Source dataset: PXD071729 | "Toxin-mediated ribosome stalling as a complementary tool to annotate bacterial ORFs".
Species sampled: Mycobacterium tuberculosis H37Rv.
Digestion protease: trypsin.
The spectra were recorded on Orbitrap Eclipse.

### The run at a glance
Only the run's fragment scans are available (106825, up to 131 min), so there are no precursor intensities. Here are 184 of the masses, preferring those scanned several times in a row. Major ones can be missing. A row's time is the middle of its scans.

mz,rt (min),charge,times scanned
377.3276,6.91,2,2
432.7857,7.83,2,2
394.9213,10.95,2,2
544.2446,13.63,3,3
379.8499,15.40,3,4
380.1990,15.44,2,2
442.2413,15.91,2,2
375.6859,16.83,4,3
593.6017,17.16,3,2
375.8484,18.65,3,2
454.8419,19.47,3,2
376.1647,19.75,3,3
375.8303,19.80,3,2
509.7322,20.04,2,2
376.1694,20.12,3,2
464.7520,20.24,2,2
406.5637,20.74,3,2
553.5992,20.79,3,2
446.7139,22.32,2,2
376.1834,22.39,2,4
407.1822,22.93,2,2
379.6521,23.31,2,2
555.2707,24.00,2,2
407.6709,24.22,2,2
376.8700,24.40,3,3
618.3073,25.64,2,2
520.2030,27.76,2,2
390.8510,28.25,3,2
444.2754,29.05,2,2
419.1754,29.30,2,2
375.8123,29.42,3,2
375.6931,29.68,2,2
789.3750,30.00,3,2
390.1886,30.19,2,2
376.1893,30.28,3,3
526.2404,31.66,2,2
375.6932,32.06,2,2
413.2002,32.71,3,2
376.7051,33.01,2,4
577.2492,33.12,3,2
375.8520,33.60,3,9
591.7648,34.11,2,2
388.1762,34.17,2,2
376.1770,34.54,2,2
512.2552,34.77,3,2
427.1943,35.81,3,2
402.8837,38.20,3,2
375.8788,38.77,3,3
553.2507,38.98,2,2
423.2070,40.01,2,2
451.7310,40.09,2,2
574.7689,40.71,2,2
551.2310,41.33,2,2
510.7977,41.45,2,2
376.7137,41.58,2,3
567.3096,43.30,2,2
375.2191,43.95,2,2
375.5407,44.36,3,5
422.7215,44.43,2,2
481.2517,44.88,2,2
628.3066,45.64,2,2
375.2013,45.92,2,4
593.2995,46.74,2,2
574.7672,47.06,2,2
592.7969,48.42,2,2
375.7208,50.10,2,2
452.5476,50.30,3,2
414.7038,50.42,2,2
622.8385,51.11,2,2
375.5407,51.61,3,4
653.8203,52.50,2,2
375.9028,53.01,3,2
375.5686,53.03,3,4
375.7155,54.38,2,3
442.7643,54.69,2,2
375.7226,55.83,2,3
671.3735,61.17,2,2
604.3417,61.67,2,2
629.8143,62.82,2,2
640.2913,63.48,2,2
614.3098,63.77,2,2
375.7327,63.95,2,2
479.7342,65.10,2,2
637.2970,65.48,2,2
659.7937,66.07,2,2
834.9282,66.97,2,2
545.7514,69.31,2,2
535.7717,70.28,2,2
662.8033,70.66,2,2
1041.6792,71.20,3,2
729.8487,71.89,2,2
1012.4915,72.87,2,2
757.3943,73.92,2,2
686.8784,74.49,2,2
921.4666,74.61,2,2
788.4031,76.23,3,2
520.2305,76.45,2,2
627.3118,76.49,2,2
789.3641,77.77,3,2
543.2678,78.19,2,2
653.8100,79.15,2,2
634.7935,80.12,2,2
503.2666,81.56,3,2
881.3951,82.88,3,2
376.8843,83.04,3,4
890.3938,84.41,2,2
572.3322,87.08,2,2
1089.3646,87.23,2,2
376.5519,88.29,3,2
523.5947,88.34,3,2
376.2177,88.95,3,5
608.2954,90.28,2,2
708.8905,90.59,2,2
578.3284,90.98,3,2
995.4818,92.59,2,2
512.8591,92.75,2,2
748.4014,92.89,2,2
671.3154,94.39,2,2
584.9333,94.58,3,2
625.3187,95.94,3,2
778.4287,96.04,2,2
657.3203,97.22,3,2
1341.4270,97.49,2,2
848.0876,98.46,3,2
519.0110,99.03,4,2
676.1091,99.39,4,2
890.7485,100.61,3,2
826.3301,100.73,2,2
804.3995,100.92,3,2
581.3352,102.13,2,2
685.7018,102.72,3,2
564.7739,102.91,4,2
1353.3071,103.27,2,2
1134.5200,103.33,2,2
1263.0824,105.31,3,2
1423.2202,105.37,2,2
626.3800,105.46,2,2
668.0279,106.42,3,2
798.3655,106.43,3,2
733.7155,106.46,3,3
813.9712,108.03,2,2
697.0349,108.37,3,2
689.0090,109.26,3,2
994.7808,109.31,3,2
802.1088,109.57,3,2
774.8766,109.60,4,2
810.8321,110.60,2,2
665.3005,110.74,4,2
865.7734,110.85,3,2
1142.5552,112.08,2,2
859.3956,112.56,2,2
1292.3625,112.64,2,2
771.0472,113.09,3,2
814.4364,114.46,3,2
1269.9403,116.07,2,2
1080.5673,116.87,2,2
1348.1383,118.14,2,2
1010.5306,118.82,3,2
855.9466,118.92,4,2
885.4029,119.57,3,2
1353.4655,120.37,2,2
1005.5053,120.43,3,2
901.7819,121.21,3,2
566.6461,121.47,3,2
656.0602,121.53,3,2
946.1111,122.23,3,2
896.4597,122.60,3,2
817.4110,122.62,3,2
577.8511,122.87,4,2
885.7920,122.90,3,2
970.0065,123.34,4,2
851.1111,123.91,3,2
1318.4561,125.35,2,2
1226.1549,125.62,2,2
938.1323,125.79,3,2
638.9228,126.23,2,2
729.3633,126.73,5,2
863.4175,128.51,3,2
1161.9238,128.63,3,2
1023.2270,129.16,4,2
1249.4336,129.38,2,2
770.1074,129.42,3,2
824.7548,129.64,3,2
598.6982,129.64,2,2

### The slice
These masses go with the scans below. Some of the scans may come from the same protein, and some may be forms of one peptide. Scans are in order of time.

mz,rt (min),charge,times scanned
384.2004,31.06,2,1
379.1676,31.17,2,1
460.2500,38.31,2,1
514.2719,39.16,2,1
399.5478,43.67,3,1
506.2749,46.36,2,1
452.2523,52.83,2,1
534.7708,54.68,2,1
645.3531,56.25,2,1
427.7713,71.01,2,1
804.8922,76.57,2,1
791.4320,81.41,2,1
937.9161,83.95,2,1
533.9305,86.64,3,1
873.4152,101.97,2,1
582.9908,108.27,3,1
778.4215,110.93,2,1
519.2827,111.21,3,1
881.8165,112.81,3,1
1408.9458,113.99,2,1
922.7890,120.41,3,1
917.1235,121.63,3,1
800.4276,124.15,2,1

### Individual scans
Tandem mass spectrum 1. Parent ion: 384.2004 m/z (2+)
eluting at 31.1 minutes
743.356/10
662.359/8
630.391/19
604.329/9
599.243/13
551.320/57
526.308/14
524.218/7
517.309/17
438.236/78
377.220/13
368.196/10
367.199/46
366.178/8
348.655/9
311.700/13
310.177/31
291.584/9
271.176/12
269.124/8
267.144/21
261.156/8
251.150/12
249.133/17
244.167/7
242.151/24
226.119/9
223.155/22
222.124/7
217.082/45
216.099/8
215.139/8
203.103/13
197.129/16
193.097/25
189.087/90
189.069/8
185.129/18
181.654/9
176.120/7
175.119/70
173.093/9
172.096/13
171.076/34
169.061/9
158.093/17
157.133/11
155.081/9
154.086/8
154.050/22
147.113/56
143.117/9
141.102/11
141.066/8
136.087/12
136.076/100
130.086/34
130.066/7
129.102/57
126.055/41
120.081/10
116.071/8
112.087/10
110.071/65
Peak labels: y1 +K = 147.113, y2 +Y = 310.177, y3 +G = 367.199, y4 +A = 438.236, y5 +I = 551.320, b2 +SE = 217.082, y1-18 = 129.102, y1-17 = 130.086, a2 = 189.087, internal-IAG = 242.151, Imm-Y = 136.076
Candidate peptides: {"SEIAGYK": 0.99}

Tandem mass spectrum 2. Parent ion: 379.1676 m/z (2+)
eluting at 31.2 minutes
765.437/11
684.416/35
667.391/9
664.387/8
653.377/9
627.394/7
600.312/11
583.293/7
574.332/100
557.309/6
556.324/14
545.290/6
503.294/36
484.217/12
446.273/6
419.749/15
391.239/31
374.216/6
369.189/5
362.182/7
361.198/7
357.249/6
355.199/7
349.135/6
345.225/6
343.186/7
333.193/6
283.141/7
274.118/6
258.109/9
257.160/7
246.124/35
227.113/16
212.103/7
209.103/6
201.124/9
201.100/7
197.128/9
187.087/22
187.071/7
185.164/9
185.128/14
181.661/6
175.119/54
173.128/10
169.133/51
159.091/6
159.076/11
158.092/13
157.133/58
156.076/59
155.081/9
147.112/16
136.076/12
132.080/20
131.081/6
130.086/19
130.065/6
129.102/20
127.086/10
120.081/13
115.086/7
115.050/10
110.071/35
Peak labels: y1 +H = 156.076, y2 +A = 227.113, y4 +AA = 369.189, y5 +D = 484.217, b2 +SW = 274.118, y2-18 = 209.103, a2 = 246.124, Imm-H = 110.071, Imm-W = 159.091
Candidate peptides: {"SWDAAAH": 0.95}

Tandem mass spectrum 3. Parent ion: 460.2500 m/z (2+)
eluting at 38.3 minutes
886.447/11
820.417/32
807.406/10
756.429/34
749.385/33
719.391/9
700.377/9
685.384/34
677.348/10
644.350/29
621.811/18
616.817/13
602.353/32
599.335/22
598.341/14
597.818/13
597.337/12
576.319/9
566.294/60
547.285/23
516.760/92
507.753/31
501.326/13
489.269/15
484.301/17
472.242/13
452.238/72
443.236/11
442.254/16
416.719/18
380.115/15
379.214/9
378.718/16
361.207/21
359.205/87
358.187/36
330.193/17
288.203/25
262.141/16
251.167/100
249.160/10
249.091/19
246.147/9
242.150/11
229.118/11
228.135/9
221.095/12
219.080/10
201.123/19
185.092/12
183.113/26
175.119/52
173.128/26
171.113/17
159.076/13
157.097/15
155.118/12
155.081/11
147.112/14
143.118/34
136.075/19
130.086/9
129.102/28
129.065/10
Peak labels: y1 +K = 147.112, y2 +D = 262.141, y3 +V = 361.207, y4 +Q = 489.269, y5 +I = 602.353, y6 +M[Oxidation] = 749.385, y7 +A = 820.417, b2 +VA = 171.113, y1-18 = 129.102, y1-17 = 130.086, y4-17 = 472.242, y6-64 = 685.384, y7-64 = 756.429, a2 = 143.118
Candidate peptides: {"VAM[Oxidation]IQVDK": 0.99}

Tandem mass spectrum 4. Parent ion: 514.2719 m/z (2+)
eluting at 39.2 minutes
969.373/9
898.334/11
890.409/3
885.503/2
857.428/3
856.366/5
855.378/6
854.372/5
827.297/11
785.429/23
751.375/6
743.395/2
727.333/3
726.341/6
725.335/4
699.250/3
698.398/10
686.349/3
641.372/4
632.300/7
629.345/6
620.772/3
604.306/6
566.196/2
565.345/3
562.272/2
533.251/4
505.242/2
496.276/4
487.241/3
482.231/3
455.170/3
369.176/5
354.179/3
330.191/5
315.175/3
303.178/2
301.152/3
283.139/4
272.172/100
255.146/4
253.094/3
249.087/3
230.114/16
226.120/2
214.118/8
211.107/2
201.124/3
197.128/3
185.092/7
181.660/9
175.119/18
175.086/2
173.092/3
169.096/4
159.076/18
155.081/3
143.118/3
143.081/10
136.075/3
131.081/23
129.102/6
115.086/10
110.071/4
Peak labels: y1 +R = 175.119, y5 = 629.345, y5^2 = 315.175, b2 +AA = 143.081, b3 +A = 214.118, y5-64 = 565.345, a2 = 115.086
Candidate peptides: {"AAAANPPM[Oxidation]IR": 0.90}
Probably co-isolated: AAVSGGAPLGAR, 2+, precursor 513.79. Ions: y3 = 303.178, y7 = 641.372, y8 = 698.398, y9 = 785.429

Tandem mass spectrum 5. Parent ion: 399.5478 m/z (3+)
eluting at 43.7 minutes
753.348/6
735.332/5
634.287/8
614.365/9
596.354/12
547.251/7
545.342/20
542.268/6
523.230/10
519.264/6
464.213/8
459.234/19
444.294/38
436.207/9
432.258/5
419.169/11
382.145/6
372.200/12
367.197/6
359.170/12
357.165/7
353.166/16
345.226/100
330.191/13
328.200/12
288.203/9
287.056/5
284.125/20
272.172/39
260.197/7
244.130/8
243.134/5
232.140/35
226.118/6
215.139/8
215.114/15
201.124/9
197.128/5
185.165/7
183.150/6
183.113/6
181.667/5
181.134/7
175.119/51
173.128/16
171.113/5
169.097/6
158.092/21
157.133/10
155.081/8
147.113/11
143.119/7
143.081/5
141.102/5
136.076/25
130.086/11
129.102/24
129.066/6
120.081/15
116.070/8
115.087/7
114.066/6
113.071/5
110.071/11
Peak labels: y1 +R = 175.119, y2 +G = 232.140, y3 +L = 345.226, y4 +V = 444.294, y5 +T = 545.342, b2 +KD = 244.130, b4 +GY = 464.213, b7 +TST = 753.348, y1-17 = 158.092, y2-17 = 215.114, y3-17 = 328.200, y6-18 = 614.365, b2-18 = 226.118, b3-17 = 284.125, b5-18 = 547.251, b6-18 = 634.287, b7-18 = 735.332, internal-LG-28 = 143.119, internal-LG = 171.113, internal-TV-28 = 173.128, internal-TV-18 = 183.113, internal-TV = 201.124, Imm-Y = 136.076
Candidate peptides: {"KDGYTSTVLGR": 0.99}

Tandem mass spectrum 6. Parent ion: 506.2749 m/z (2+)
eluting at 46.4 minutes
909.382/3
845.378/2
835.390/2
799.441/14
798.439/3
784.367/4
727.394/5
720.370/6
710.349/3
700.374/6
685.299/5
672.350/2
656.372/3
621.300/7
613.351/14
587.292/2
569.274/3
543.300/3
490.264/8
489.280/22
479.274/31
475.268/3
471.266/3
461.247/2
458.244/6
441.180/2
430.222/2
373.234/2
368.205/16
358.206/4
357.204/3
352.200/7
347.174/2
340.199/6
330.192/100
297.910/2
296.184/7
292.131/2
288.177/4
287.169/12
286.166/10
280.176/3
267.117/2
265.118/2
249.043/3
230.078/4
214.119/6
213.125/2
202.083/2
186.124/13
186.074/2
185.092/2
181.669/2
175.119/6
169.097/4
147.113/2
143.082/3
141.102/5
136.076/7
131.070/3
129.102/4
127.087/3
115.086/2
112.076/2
Against scan 4, this peptide measures about 15.99 Da lighter. Shared peaks include that scan's b2, b3 and y1. Shifted by that mass: that scan's y5 to 613.351.
Peak labels: y1 +R = 175.119, y5 = 613.351, y6 +N = 727.394, y7 +A = 798.439, b2 +AA = 143.082, b3 +A = 214.119, a2 = 115.086, a3 = 186.124
Candidate peptides: {"AAAANPPMIR": 0.90}

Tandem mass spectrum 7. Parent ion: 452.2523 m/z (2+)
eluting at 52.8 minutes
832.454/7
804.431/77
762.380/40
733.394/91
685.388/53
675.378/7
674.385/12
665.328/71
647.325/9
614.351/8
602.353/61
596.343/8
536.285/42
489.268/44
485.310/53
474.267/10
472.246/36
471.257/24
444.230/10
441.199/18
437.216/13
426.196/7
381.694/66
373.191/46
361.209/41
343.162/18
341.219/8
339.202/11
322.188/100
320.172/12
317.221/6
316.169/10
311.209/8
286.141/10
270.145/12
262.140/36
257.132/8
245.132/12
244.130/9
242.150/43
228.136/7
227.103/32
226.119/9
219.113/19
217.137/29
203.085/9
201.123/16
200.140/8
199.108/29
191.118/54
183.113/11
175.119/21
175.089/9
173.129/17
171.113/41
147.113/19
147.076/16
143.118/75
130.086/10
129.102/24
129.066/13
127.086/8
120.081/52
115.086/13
Relative to scan 3, this peptide measures about 16.00 Da lighter. Shared peaks include that scan's b2, y1, y2, y3, y4 and y5. Moved by the same mass: scan 3's y6 to 733.394, y7 to 804.431.
Peak labels: y1 +K = 147.113, y2 +D = 262.140, y3 +V = 361.209, y4 +Q = 489.268, y5 +I = 602.353, y6 +M = 733.394, y7 +A = 804.431, b2 +VA = 171.113, y1-18 = 129.102, y1-17 = 130.086, y2-18 = 244.130, y4-18 = 471.257, y4-17 = 472.246, a2 = 143.118, internal-AMI = 316.169, internal-IQV = 341.219, internal-QVD = 343.162, internal-MIQ = 373.191, internal-AMIQ = 444.230
Candidate peptides: {"VAMIQVDK": 0.99}
Probably co-isolated: AAPEVDFR, 2+, precursor 452.73. Ions: y1 = 175.119, y2 = 322.188, y3 = 437.216, y4 = 536.285, y5 = 665.328, y6 = 762.380

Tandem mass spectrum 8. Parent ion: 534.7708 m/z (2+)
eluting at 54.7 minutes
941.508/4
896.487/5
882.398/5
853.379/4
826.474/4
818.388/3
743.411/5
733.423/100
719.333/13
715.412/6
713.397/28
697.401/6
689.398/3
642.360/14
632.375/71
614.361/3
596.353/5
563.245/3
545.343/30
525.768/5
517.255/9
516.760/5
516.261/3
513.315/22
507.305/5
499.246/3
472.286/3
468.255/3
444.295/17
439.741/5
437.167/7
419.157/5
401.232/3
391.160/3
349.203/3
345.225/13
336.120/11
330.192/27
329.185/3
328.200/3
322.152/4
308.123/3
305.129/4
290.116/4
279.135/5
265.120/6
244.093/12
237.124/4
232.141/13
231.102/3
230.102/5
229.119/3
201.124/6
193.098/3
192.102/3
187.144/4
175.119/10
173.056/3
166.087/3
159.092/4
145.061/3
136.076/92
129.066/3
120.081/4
Against scan 5, the neutral mass is about 128.09 Da lighter. Shared peaks include scan 5's y1, y2, y3, y4 and y5. Moved by the same mass: scan 5's b4 to 336.120 (b3 here).
Peak labels: y1 +R = 175.119, y2 +G = 232.141, y3 +L = 345.225, y4 +V = 444.295, y5 +T = 545.343, y6 +S = 632.375, y7 +T = 733.423, y8 +Y = 896.487, b2 +DG = 173.056, b3 +Y = 336.120, b4 +T = 437.167, y3-17 = 328.200, y6-18 = 614.361, y7-18 = 715.412, y8-18^2 = 439.741, y9-18^2 = 468.255, b4-18 = 419.157, a2 = 145.061, a3 = 308.123, parent-18^2 = 525.768, internal-TV = 201.124, internal-YT-28 = 237.124, internal-YT = 265.120, Imm-Y = 136.076
Candidate peptides: {"DGYTSTVLGR": 0.99}
Probably co-isolated: GADLAEPQLR, 2+, precursor 535.29. Ions: b2 = 129.066, b3 = 244.093, y4 = 513.315, y5 = 642.360, y6 = 713.397, y8 = 941.508

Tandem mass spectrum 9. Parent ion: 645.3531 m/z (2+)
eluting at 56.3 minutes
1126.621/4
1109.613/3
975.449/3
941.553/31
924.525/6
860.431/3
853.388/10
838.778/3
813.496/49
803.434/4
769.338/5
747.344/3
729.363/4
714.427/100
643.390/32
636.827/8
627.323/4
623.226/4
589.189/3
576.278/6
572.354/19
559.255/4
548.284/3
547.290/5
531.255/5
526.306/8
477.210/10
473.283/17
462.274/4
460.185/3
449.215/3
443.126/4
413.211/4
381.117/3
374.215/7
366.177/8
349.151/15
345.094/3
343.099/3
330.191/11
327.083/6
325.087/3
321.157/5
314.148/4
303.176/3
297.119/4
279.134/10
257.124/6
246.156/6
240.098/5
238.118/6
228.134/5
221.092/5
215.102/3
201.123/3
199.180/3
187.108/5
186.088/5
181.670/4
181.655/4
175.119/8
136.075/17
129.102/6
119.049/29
Peak labels: y1 +R = 175.119, y2 +A = 246.156, y3 +Q = 374.215, y4 +V = 473.283, y5 +V = 572.354, y6 +A = 643.390, y7 +A = 714.427, y8 +V = 813.496, y9 +Q = 941.553, b2 +YG = 221.092, b3 +Q = 349.151, b4 +Q = 477.210, b5 +V = 576.278, y9-17 = 924.525, y11-17 = 1109.613, b4-17 = 460.185, b5-17 = 559.255, a3 = 321.157, a4 = 449.215, a5 = 548.284, internal-GQ = 186.088, internal-QV = 228.134, internal-QQ = 257.124, internal-GQQ = 314.148, Imm-Y = 136.075
Candidate peptides: {"YGQQVAAVVQAR": 0.99}

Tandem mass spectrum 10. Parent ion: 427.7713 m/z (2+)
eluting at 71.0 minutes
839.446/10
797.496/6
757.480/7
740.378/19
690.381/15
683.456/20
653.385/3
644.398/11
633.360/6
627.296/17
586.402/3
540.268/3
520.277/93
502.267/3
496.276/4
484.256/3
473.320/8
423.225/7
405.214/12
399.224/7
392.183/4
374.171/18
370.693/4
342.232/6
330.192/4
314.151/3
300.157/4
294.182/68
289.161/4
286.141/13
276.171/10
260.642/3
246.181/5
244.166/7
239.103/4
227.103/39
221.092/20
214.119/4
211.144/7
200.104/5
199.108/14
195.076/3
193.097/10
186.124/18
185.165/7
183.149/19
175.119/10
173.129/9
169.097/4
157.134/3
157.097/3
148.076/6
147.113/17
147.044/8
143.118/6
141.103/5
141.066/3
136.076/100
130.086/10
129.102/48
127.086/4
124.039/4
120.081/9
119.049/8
Peak labels: y1 +K = 147.113, y2 +V = 246.181, y6 = 644.398, y7 +L = 757.480, b2 +PL = 211.144, b5 +VDA = 496.276, y1-18 = 129.102, y1-17 = 130.086, a2 = 183.149
Candidate peptides: {"PLVDALVK": 0.45, "PLQRRGK": 0.15}
More than one sequence is compatible with the scan.

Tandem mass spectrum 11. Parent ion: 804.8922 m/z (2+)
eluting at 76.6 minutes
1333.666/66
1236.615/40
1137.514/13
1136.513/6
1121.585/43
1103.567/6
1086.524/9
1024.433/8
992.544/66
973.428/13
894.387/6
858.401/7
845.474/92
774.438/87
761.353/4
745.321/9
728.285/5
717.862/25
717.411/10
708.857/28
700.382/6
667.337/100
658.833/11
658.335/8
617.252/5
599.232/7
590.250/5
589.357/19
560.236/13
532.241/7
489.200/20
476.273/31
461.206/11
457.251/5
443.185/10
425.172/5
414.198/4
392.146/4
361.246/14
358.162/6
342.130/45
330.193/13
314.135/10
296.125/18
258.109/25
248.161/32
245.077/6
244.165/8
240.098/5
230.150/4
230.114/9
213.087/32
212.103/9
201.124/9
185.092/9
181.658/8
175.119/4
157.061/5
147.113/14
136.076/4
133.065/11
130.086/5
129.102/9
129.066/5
Peak labels: y1 +K = 147.113, y2 +T = 248.161, y3 +I = 361.246, y4 +D = 476.273, y5 +I = 589.357, y6 +Q = 717.411, y7 +G = 774.438, y8 +A = 845.474, y9 +F = 992.544, y10 +E = 1121.585, y11 +D = 1236.615, y12 +P = 1333.666, y12^2 = 667.337, y13^2 +T = 717.862, y1-18 = 129.102, y1-17 = 130.086, y2-18 = 230.150, y10-18 = 1103.567, y12-18^2 = 658.335, y13-18^2 = 708.857, b2-18 = 157.061, b3-18 = 258.109, b6-18 = 599.232, internal-AG = 129.066, internal-PD-28 = 185.092, internal-PD = 213.087, internal-DE = 245.077, internal-TPD-18 = 296.125, internal-TPD = 314.135, internal-PDE = 342.130, internal-DEF = 392.146, internal-GQID = 414.198, internal-PDEF = 489.200, internal-PDEFA = 560.236, y12-18^2 M+1 = 658.833
Candidate peptides: {"SSTPDEFAGQIDITK": 0.99}

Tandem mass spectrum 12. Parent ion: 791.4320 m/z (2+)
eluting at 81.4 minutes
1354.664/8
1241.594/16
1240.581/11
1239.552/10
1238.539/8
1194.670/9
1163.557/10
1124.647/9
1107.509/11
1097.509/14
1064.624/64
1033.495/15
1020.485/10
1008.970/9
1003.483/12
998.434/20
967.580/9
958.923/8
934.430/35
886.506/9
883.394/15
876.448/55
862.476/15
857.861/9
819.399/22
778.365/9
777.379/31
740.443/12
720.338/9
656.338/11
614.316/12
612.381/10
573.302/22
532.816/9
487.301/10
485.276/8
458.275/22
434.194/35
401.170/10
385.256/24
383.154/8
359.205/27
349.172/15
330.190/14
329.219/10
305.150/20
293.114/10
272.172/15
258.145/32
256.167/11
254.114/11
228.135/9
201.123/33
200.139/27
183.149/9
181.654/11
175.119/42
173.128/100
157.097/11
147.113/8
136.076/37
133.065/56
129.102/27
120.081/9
Peak labels: y1 +R = 175.119, y3 +PI = 385.256, y5 +NI = 612.381, y6 +Q = 740.443, y8 +NL = 967.580, y9 +P = 1064.624, y9^2 = 532.816, b2 +LS = 201.123, a2 = 173.128
Candidate peptides: {"LSSTEPNLQNIPIR": 0.99}
Probably co-isolated: KAGEVEYVPSSEVDYM[Oxidation]DVSPR, 3+, precursor 791.70. Ions: b2 = 200.139, y2 = 272.172, y3 = 359.205, y4 = 458.275, b5 = 485.276, y5 = 573.302, b6 = 614.316, y6 = 720.338, b7 = 777.379, b8 = 876.448, y7 = 883.394

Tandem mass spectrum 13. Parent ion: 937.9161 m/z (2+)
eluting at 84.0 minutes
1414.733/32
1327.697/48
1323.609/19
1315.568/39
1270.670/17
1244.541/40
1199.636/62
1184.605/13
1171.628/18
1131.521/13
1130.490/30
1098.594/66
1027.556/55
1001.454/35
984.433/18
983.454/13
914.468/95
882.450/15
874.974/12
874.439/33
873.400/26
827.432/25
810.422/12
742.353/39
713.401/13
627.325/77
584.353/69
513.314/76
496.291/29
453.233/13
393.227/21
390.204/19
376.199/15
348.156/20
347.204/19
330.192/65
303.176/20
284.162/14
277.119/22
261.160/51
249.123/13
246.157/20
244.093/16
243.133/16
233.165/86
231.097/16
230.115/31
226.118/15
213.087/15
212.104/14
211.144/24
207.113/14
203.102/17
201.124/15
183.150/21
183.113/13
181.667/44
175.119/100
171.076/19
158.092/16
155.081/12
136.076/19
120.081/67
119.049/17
Peak labels: y1 +R = 175.119, y2 +A = 246.157, y3 +F = 393.227, y5 +AY = 627.325, y6 +D = 742.353, y7 +M = 873.400, y8 +Q = 1001.454, y9 +E = 1130.490, y10 +N = 1244.541, y11 +A = 1315.568, b2 +IS = 201.124, y1-17 = 158.092, y3-17 = 376.199, y8-18 = 983.454, b2-18 = 183.113, b3-18 = 284.162, b9-18 = 984.433, Imm-F = 120.081, Imm-Y = 136.076
Candidate peptides: {"ISTEEANEQMDAYFAR": 0.99}

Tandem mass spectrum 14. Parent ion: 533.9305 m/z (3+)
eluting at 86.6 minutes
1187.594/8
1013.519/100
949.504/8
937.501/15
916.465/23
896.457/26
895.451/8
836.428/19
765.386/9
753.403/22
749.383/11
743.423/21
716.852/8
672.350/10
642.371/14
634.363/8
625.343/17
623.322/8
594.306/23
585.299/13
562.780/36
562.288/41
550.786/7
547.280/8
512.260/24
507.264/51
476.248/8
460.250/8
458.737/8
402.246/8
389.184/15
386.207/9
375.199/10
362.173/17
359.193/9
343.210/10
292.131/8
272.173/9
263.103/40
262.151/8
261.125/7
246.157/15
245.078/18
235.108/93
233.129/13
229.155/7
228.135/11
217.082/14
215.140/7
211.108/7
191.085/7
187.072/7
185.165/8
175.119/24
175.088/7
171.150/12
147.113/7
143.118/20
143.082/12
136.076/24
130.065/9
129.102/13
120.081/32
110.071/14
Peak labels: y1 +R = 175.119, y2 +S = 262.151, y4 +DV = 476.248, y5 +F = 623.322, y7 +AA = 765.386, y8 +A = 836.428, y9 +I = 949.504, y11 +TH = 1187.594, y11^2 = 594.306, b2 +DE = 245.078, b11^2 = 562.780, y3-18 = 343.210, y11-18^2 = 585.299, a2 = 217.082, Imm-H = 110.071, Imm-F = 120.081
Candidate peptides: {"DEAPTHIAAAFDVSR": 0.99}
Probably co-isolated: DFVVQPYQIHEAR, 3+, precursor 534.61. Ions: y2 = 246.157, b2 = 263.103, b3 = 362.173, y3 = 375.199, y4 = 512.260, y5 = 625.343, y6 = 753.403, y7 = 916.465, y8 = 1013.519

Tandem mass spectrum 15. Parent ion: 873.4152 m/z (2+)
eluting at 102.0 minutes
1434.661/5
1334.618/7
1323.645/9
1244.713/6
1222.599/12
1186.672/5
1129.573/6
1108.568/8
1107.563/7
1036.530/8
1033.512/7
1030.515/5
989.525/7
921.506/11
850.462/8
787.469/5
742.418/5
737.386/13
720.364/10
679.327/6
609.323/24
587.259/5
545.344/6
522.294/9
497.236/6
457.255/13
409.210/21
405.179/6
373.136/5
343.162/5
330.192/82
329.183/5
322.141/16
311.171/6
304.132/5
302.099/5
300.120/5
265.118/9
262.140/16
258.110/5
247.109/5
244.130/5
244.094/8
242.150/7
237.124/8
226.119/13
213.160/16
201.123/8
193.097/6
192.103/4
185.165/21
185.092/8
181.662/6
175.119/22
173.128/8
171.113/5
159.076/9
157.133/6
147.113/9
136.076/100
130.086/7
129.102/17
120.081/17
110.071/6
Peak labels: y1 +K = 147.113, y2 +D = 262.140, y3 +F = 409.210, y4 +L = 522.294, y5 +S = 609.323, y6 +Q = 737.386, y7 +L = 850.462, y8 +A = 921.506, y9 +D = 1036.530, y10 +A = 1107.563, y11 +D = 1222.599, y12 +T = 1323.645, b2 +TG = 159.076, b3 +Y = 322.141, y1-18 = 129.102, y1-17 = 130.086, y2-18 = 244.130, y6-17 = 720.364, b3-18 = 304.132, b4-18 = 405.179, internal-SL-28 = 173.128, internal-SL = 201.123, internal-YT-28 = 237.124, internal-LQ = 242.150, internal-YT-18 = 247.109, internal-ADA = 258.110, internal-YT = 265.118, internal-DAD = 302.099, internal-LQS-18 = 311.171, internal-LQS = 329.183, internal-DADA = 373.136, Imm-F = 120.081, Imm-Y = 136.076, y10 M+1 = 1108.568
Candidate peptides: {"TGYTTDADALQSLFDK": 0.99}

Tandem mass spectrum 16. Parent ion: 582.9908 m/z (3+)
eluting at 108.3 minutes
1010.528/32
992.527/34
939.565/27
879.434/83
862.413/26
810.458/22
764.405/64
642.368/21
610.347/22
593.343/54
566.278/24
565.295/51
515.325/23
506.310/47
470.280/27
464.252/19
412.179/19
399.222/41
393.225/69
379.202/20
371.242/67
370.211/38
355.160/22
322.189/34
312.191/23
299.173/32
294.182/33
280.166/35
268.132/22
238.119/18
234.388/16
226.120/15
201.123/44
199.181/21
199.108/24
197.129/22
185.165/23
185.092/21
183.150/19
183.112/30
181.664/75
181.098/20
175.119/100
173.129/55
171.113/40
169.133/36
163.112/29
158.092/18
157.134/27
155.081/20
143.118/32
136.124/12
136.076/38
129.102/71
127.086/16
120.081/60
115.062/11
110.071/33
Peak labels: y1 +R = 175.119, y2 +F = 322.189, y3 +A = 393.225, y4 +L = 506.310, y5 +S = 593.343, y7 +GN = 764.405, y8 +D = 879.434, y9 +L = 992.527, b6 = 642.368, y1-17 = 158.092, y8-17 = 862.413, b2-17 = 183.112, b3-17 = 280.166, internal-PTL-18 = 294.182, internal-PTL = 312.191, internal-LLDG = 399.222, Imm-F = 120.081
Candidate peptides: {"AKPTLMLLDGNSLAFR": 0.99}

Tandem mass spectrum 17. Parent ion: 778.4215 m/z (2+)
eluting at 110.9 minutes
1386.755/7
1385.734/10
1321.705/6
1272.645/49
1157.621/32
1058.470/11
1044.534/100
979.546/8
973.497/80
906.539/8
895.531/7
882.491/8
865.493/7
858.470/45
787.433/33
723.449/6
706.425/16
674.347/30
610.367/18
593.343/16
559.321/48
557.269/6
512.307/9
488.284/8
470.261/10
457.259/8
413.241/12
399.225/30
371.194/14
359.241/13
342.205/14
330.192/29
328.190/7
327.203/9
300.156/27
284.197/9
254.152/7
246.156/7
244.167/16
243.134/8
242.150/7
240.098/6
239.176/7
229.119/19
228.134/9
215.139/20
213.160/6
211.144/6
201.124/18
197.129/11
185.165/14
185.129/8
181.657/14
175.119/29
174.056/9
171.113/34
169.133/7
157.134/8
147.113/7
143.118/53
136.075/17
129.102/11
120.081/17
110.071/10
Peak labels: y1 +R = 175.119, y2 +A = 246.156, y3 +L = 359.241, y4 +E = 488.284, y5 +A = 559.321, y6 +D = 674.347, y7 +L = 787.433, y8 +A = 858.470, y9 +D = 973.497, y10 +A = 1044.534, y11 +L = 1157.621, y12 +D = 1272.645, y13 +I = 1385.734, b2 +AV = 171.113, b3 +I = 284.197, b4 +D = 399.225, b5 +L = 512.307, b9 = 882.491, a2 = 143.118, internal-LA-28 = 157.134, internal-LA = 185.129, internal-VI-28 = 185.165, internal-ID-28 = 201.124, internal-VI = 213.160, internal-EL-28 = 215.139, internal-ID = 229.119, internal-EL = 243.134, internal-DLA = 300.156, internal-VID = 328.190, internal-IDL = 342.205, internal-LADA = 371.194, internal-IDLA = 413.241
Candidate peptides: {"AVIDLADALDAELAR": 0.99}

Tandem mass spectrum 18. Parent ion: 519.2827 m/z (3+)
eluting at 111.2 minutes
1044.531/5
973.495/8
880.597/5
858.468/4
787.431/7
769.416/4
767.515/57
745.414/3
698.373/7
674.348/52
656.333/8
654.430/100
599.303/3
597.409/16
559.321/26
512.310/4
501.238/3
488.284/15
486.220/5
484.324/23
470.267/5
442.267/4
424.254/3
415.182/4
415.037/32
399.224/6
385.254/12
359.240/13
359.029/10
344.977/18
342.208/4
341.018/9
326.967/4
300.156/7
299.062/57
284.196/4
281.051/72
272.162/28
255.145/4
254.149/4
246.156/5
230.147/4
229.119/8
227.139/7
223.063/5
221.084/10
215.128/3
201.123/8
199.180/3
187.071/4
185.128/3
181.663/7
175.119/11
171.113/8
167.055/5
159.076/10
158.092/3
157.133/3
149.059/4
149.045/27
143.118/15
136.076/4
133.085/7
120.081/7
The same neutral mass as scan 17, at another charge and at about the same time. Shared peaks include that scan's y3, y4, y5, y6, y7, y8, y9 and y10.
Peak labels: y1 +R = 175.119, y2 +A = 246.156, y3 +L = 359.240, y4 +E = 488.284, y5 +A = 559.321, y6 +D = 674.348, y7 +L = 787.431, y8 +A = 858.468, y9 +D = 973.495, y10 +A = 1044.531, b2 +AV = 171.113, b3 +I = 284.196, b4 +D = 399.224, b5 +L = 512.310, b7 +AD = 698.373, b8 +A = 769.416, y1-17 = 158.092, y4-18 = 470.267, y6-18 = 656.333, a2 = 143.118, internal-DLA = 300.156, internal-DLAD = 415.182
Candidate peptides: {"AVIDLADALDAELAR": 0.99}
Probably co-isolated: TGLLGLVLPR, 2+, precursor 519.84. Ions: b2 = 159.076, b3 = 272.162, y3 = 385.254, b5 = 442.267, y4 = 484.324, y5 = 597.409, y6 = 654.430, y7 = 767.515, y8 = 880.597

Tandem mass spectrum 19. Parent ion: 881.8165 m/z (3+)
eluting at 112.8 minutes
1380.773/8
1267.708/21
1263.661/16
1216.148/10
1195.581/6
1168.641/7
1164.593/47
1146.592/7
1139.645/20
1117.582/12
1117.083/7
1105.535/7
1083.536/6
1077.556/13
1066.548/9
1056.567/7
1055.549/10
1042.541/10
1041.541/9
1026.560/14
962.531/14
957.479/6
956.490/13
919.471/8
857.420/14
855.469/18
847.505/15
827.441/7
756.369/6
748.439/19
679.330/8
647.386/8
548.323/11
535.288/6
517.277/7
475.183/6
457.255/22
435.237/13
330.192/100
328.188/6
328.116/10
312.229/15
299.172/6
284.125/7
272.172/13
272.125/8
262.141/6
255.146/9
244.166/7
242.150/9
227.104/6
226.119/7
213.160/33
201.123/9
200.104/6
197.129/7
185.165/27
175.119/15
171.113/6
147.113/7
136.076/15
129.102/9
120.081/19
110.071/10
Peak labels: y1 +R = 175.119, y2 +P = 272.172, y3 +Y = 435.237, y4 +L = 548.323, y5 +V = 647.386, y6 +T = 748.439, y7 +V = 847.505, y8 +D = 962.531, y9 +D = 1077.556, y10 +S = 1164.593, y11 +V = 1263.661, y19^2 = 1066.548, y20^2 +T = 1117.083, y22^2 +VV = 1216.148, b2 +VL = 213.160, b3 +V = 312.229, b10 = 1026.560, b11 +L = 1139.645, b12 +Q = 1267.708, b13 +L = 1380.773, y2-17 = 255.146, y10-18 = 1146.592, a2 = 185.165, internal-VT = 201.123, internal-LQ = 242.150, Imm-Y = 136.076, y20^2 M+1 = 1117.582
Candidate peptides: {"VLVVTGDRDALQLVSDDVTVLYPR": 0.99}

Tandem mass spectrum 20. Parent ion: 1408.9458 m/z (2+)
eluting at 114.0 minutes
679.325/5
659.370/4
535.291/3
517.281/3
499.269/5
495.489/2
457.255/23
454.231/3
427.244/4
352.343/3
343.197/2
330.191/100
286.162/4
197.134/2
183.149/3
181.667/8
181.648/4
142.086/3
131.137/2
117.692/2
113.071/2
Peak labels: no assignments
Candidate peptides: no confident match

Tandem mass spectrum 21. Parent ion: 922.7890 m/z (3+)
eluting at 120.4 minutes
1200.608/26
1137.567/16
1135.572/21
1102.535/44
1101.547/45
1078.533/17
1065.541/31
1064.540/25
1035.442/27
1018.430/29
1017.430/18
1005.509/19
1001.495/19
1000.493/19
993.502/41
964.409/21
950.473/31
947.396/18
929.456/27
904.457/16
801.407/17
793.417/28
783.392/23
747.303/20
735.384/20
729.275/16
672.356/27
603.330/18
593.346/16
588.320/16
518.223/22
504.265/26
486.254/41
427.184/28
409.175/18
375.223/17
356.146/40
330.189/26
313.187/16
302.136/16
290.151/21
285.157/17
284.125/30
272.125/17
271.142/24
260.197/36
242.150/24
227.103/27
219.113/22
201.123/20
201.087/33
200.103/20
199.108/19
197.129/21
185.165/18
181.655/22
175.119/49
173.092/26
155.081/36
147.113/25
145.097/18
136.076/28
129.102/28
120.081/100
Peak labels: y1 +R = 175.119, y5 = 588.320, y6 +F = 735.384, y8 +SQ = 950.473, y9 +Q = 1078.533, y22-18^2 = 1200.608, Imm-F = 120.081
Candidate peptides: {"MESAGIAVDLPM[Oxidation]LTELQSQFGDQIR as its M+1 isotope": 0.40, "M[Oxidation]ESAGIAVDLPMLTELQSQFGDQIR as its M+1 isotope": 0.05}
Too few site-determining ions to place the modification firmly.

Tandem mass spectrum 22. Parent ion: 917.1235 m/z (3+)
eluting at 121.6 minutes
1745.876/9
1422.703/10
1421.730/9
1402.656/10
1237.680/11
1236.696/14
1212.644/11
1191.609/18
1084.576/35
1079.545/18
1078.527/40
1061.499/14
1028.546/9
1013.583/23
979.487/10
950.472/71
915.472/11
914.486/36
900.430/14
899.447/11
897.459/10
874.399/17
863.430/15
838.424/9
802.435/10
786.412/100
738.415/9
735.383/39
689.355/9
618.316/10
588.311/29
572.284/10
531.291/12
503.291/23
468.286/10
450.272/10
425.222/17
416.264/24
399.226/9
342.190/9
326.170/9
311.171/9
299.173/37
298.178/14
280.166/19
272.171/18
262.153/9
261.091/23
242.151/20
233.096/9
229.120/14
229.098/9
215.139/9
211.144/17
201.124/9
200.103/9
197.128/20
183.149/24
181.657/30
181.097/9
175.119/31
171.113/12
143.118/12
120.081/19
Peak labels: y1 +R = 175.119, y3 +QI = 416.264, y4 +D = 531.291, y5 +G = 588.311, y6 +F = 735.383, y7 +Q = 863.430, y8 +S = 950.472, y9 +Q = 1078.527, y10 +L = 1191.609, b2 +ME = 261.091, b9 = 874.399, y9-17 = 1061.499, y15-17 = 1745.876, a2 = 233.096, internal-AGI = 242.151, internal-DLP = 326.170, internal-IAVD = 399.226, Imm-F = 120.081
Candidate peptides: {"MESAGIAVDLPMLTELQSQFGDQIR": 0.99}
Probably co-isolated: VAQIFGVQAVPTVVALAAGQPISSFQGLQPADQLSR, 4+, precursor 916.75. Ions: b2 = 171.113, y2 = 262.153, b3 = 299.173, y4 = 503.291, y6 = 689.355, y7 = 786.412, b10 = 1013.583, y10 = 1084.576

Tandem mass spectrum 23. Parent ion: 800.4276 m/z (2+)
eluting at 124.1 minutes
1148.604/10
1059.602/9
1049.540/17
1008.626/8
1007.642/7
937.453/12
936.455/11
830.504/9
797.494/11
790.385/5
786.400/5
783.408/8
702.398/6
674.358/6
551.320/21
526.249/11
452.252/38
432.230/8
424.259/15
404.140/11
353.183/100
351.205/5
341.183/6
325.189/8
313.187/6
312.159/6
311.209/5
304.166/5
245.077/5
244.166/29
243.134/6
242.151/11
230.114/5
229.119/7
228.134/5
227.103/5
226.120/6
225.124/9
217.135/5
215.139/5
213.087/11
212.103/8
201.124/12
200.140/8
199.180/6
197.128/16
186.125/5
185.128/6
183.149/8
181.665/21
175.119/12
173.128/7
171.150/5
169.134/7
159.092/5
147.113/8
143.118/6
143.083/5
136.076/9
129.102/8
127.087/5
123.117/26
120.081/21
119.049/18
Peak labels: y1 +K = 147.113, y2 +P = 244.166, y4 +GM = 432.230, y6 +EL = 674.358, y8 +FD = 936.455, y9 +L = 1049.540, y10 +V = 1148.604, b2 +[Gln->pyro-Glu]-QL = 225.124, b3 +Q = 353.183, b4 +V = 452.252, b5 +V = 551.320, y1-18 = 129.102, a2 = 197.128, a3 = 325.189, a4 = 424.259, internal-QV-28 = 200.140, internal-EL-28 = 215.139, internal-QV = 228.134, internal-LQ = 242.151, internal-EL = 243.134, internal-DE = 245.077, Imm-F = 120.081, y8 M+1 = 937.453
Candidate peptides: {"[Gln->pyro-Glu]-QLQVVLFDELGMPK": 0.99}

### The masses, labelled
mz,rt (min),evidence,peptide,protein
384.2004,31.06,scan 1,SEIAGYK,fadD19
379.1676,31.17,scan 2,SWDAAAH,polA
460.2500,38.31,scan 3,VAM[Oxidation]IQVDK,polA
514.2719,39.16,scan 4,AAAANPPM[Oxidation]IR,fadD19
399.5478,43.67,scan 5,KDGYTSTVLGR,polA
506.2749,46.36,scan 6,AAAANPPMIR,fadD19
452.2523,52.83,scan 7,VAMIQVDK,polA
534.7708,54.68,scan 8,DGYTSTVLGR,polA
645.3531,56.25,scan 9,YGQQVAAVVQAR,fadD19
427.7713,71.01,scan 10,PLVDALVK (only a guess),"fadD19, if the peptide is right"
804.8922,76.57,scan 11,SSTPDEFAGQIDITK,polA
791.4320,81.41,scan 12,LSSTEPNLQNIPIR,polA
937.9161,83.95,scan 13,ISTEEANEQMDAYFAR,polA
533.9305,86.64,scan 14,DEAPTHIAAAFDVSR,polA
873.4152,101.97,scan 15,TGYTTDADALQSLFDK,polA
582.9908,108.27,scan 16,AKPTLMLLDGNSLAFR,polA
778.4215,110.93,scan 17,AVIDLADALDAELAR,polA
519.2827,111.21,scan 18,AVIDLADALDAELAR,polA
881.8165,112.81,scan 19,VLVVTGDRDALQLVSDDVTVLYPR,polA
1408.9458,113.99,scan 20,unassigned,-
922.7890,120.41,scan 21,MESAGIAVDLPM[Oxidation]LTELQSQFGDQIR as its M+1 isotope (only a guess),"polA, if the peptide is right"
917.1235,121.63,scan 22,MESAGIAVDLPMLTELQSQFGDQIR,polA
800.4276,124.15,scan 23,[Gln->pyro-Glu]-QLQVVLFDELGMPK,polA

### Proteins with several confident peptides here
- Scans 1, 4, 6 and 9: 3 peptides of Medium/long-chain-fatty-acid--CoA/3-oxocholest-4-en-26-oate--CoA ligase (fadD19, P9WQ51). These scans cover residues 216-225, 470-481 and 497-503 of its 548 residues. Scan 10 may belong here too.
- Scans 2, 3, 5, 7, 8, 11, 12, 13, 14, 15, 16, 17, 18, 19, 22 and 23: 14 peptides of DNA polymerase I (polA, P9WNU5). These scans cover residues 13-28, 62-76, 92-106, 142-165, 480-494, 515-539, 560-573, 579-594, 643-656, 754-769, 786-796, 833-840 and 898-904 of its 904 residues. Scan 21 may belong here too.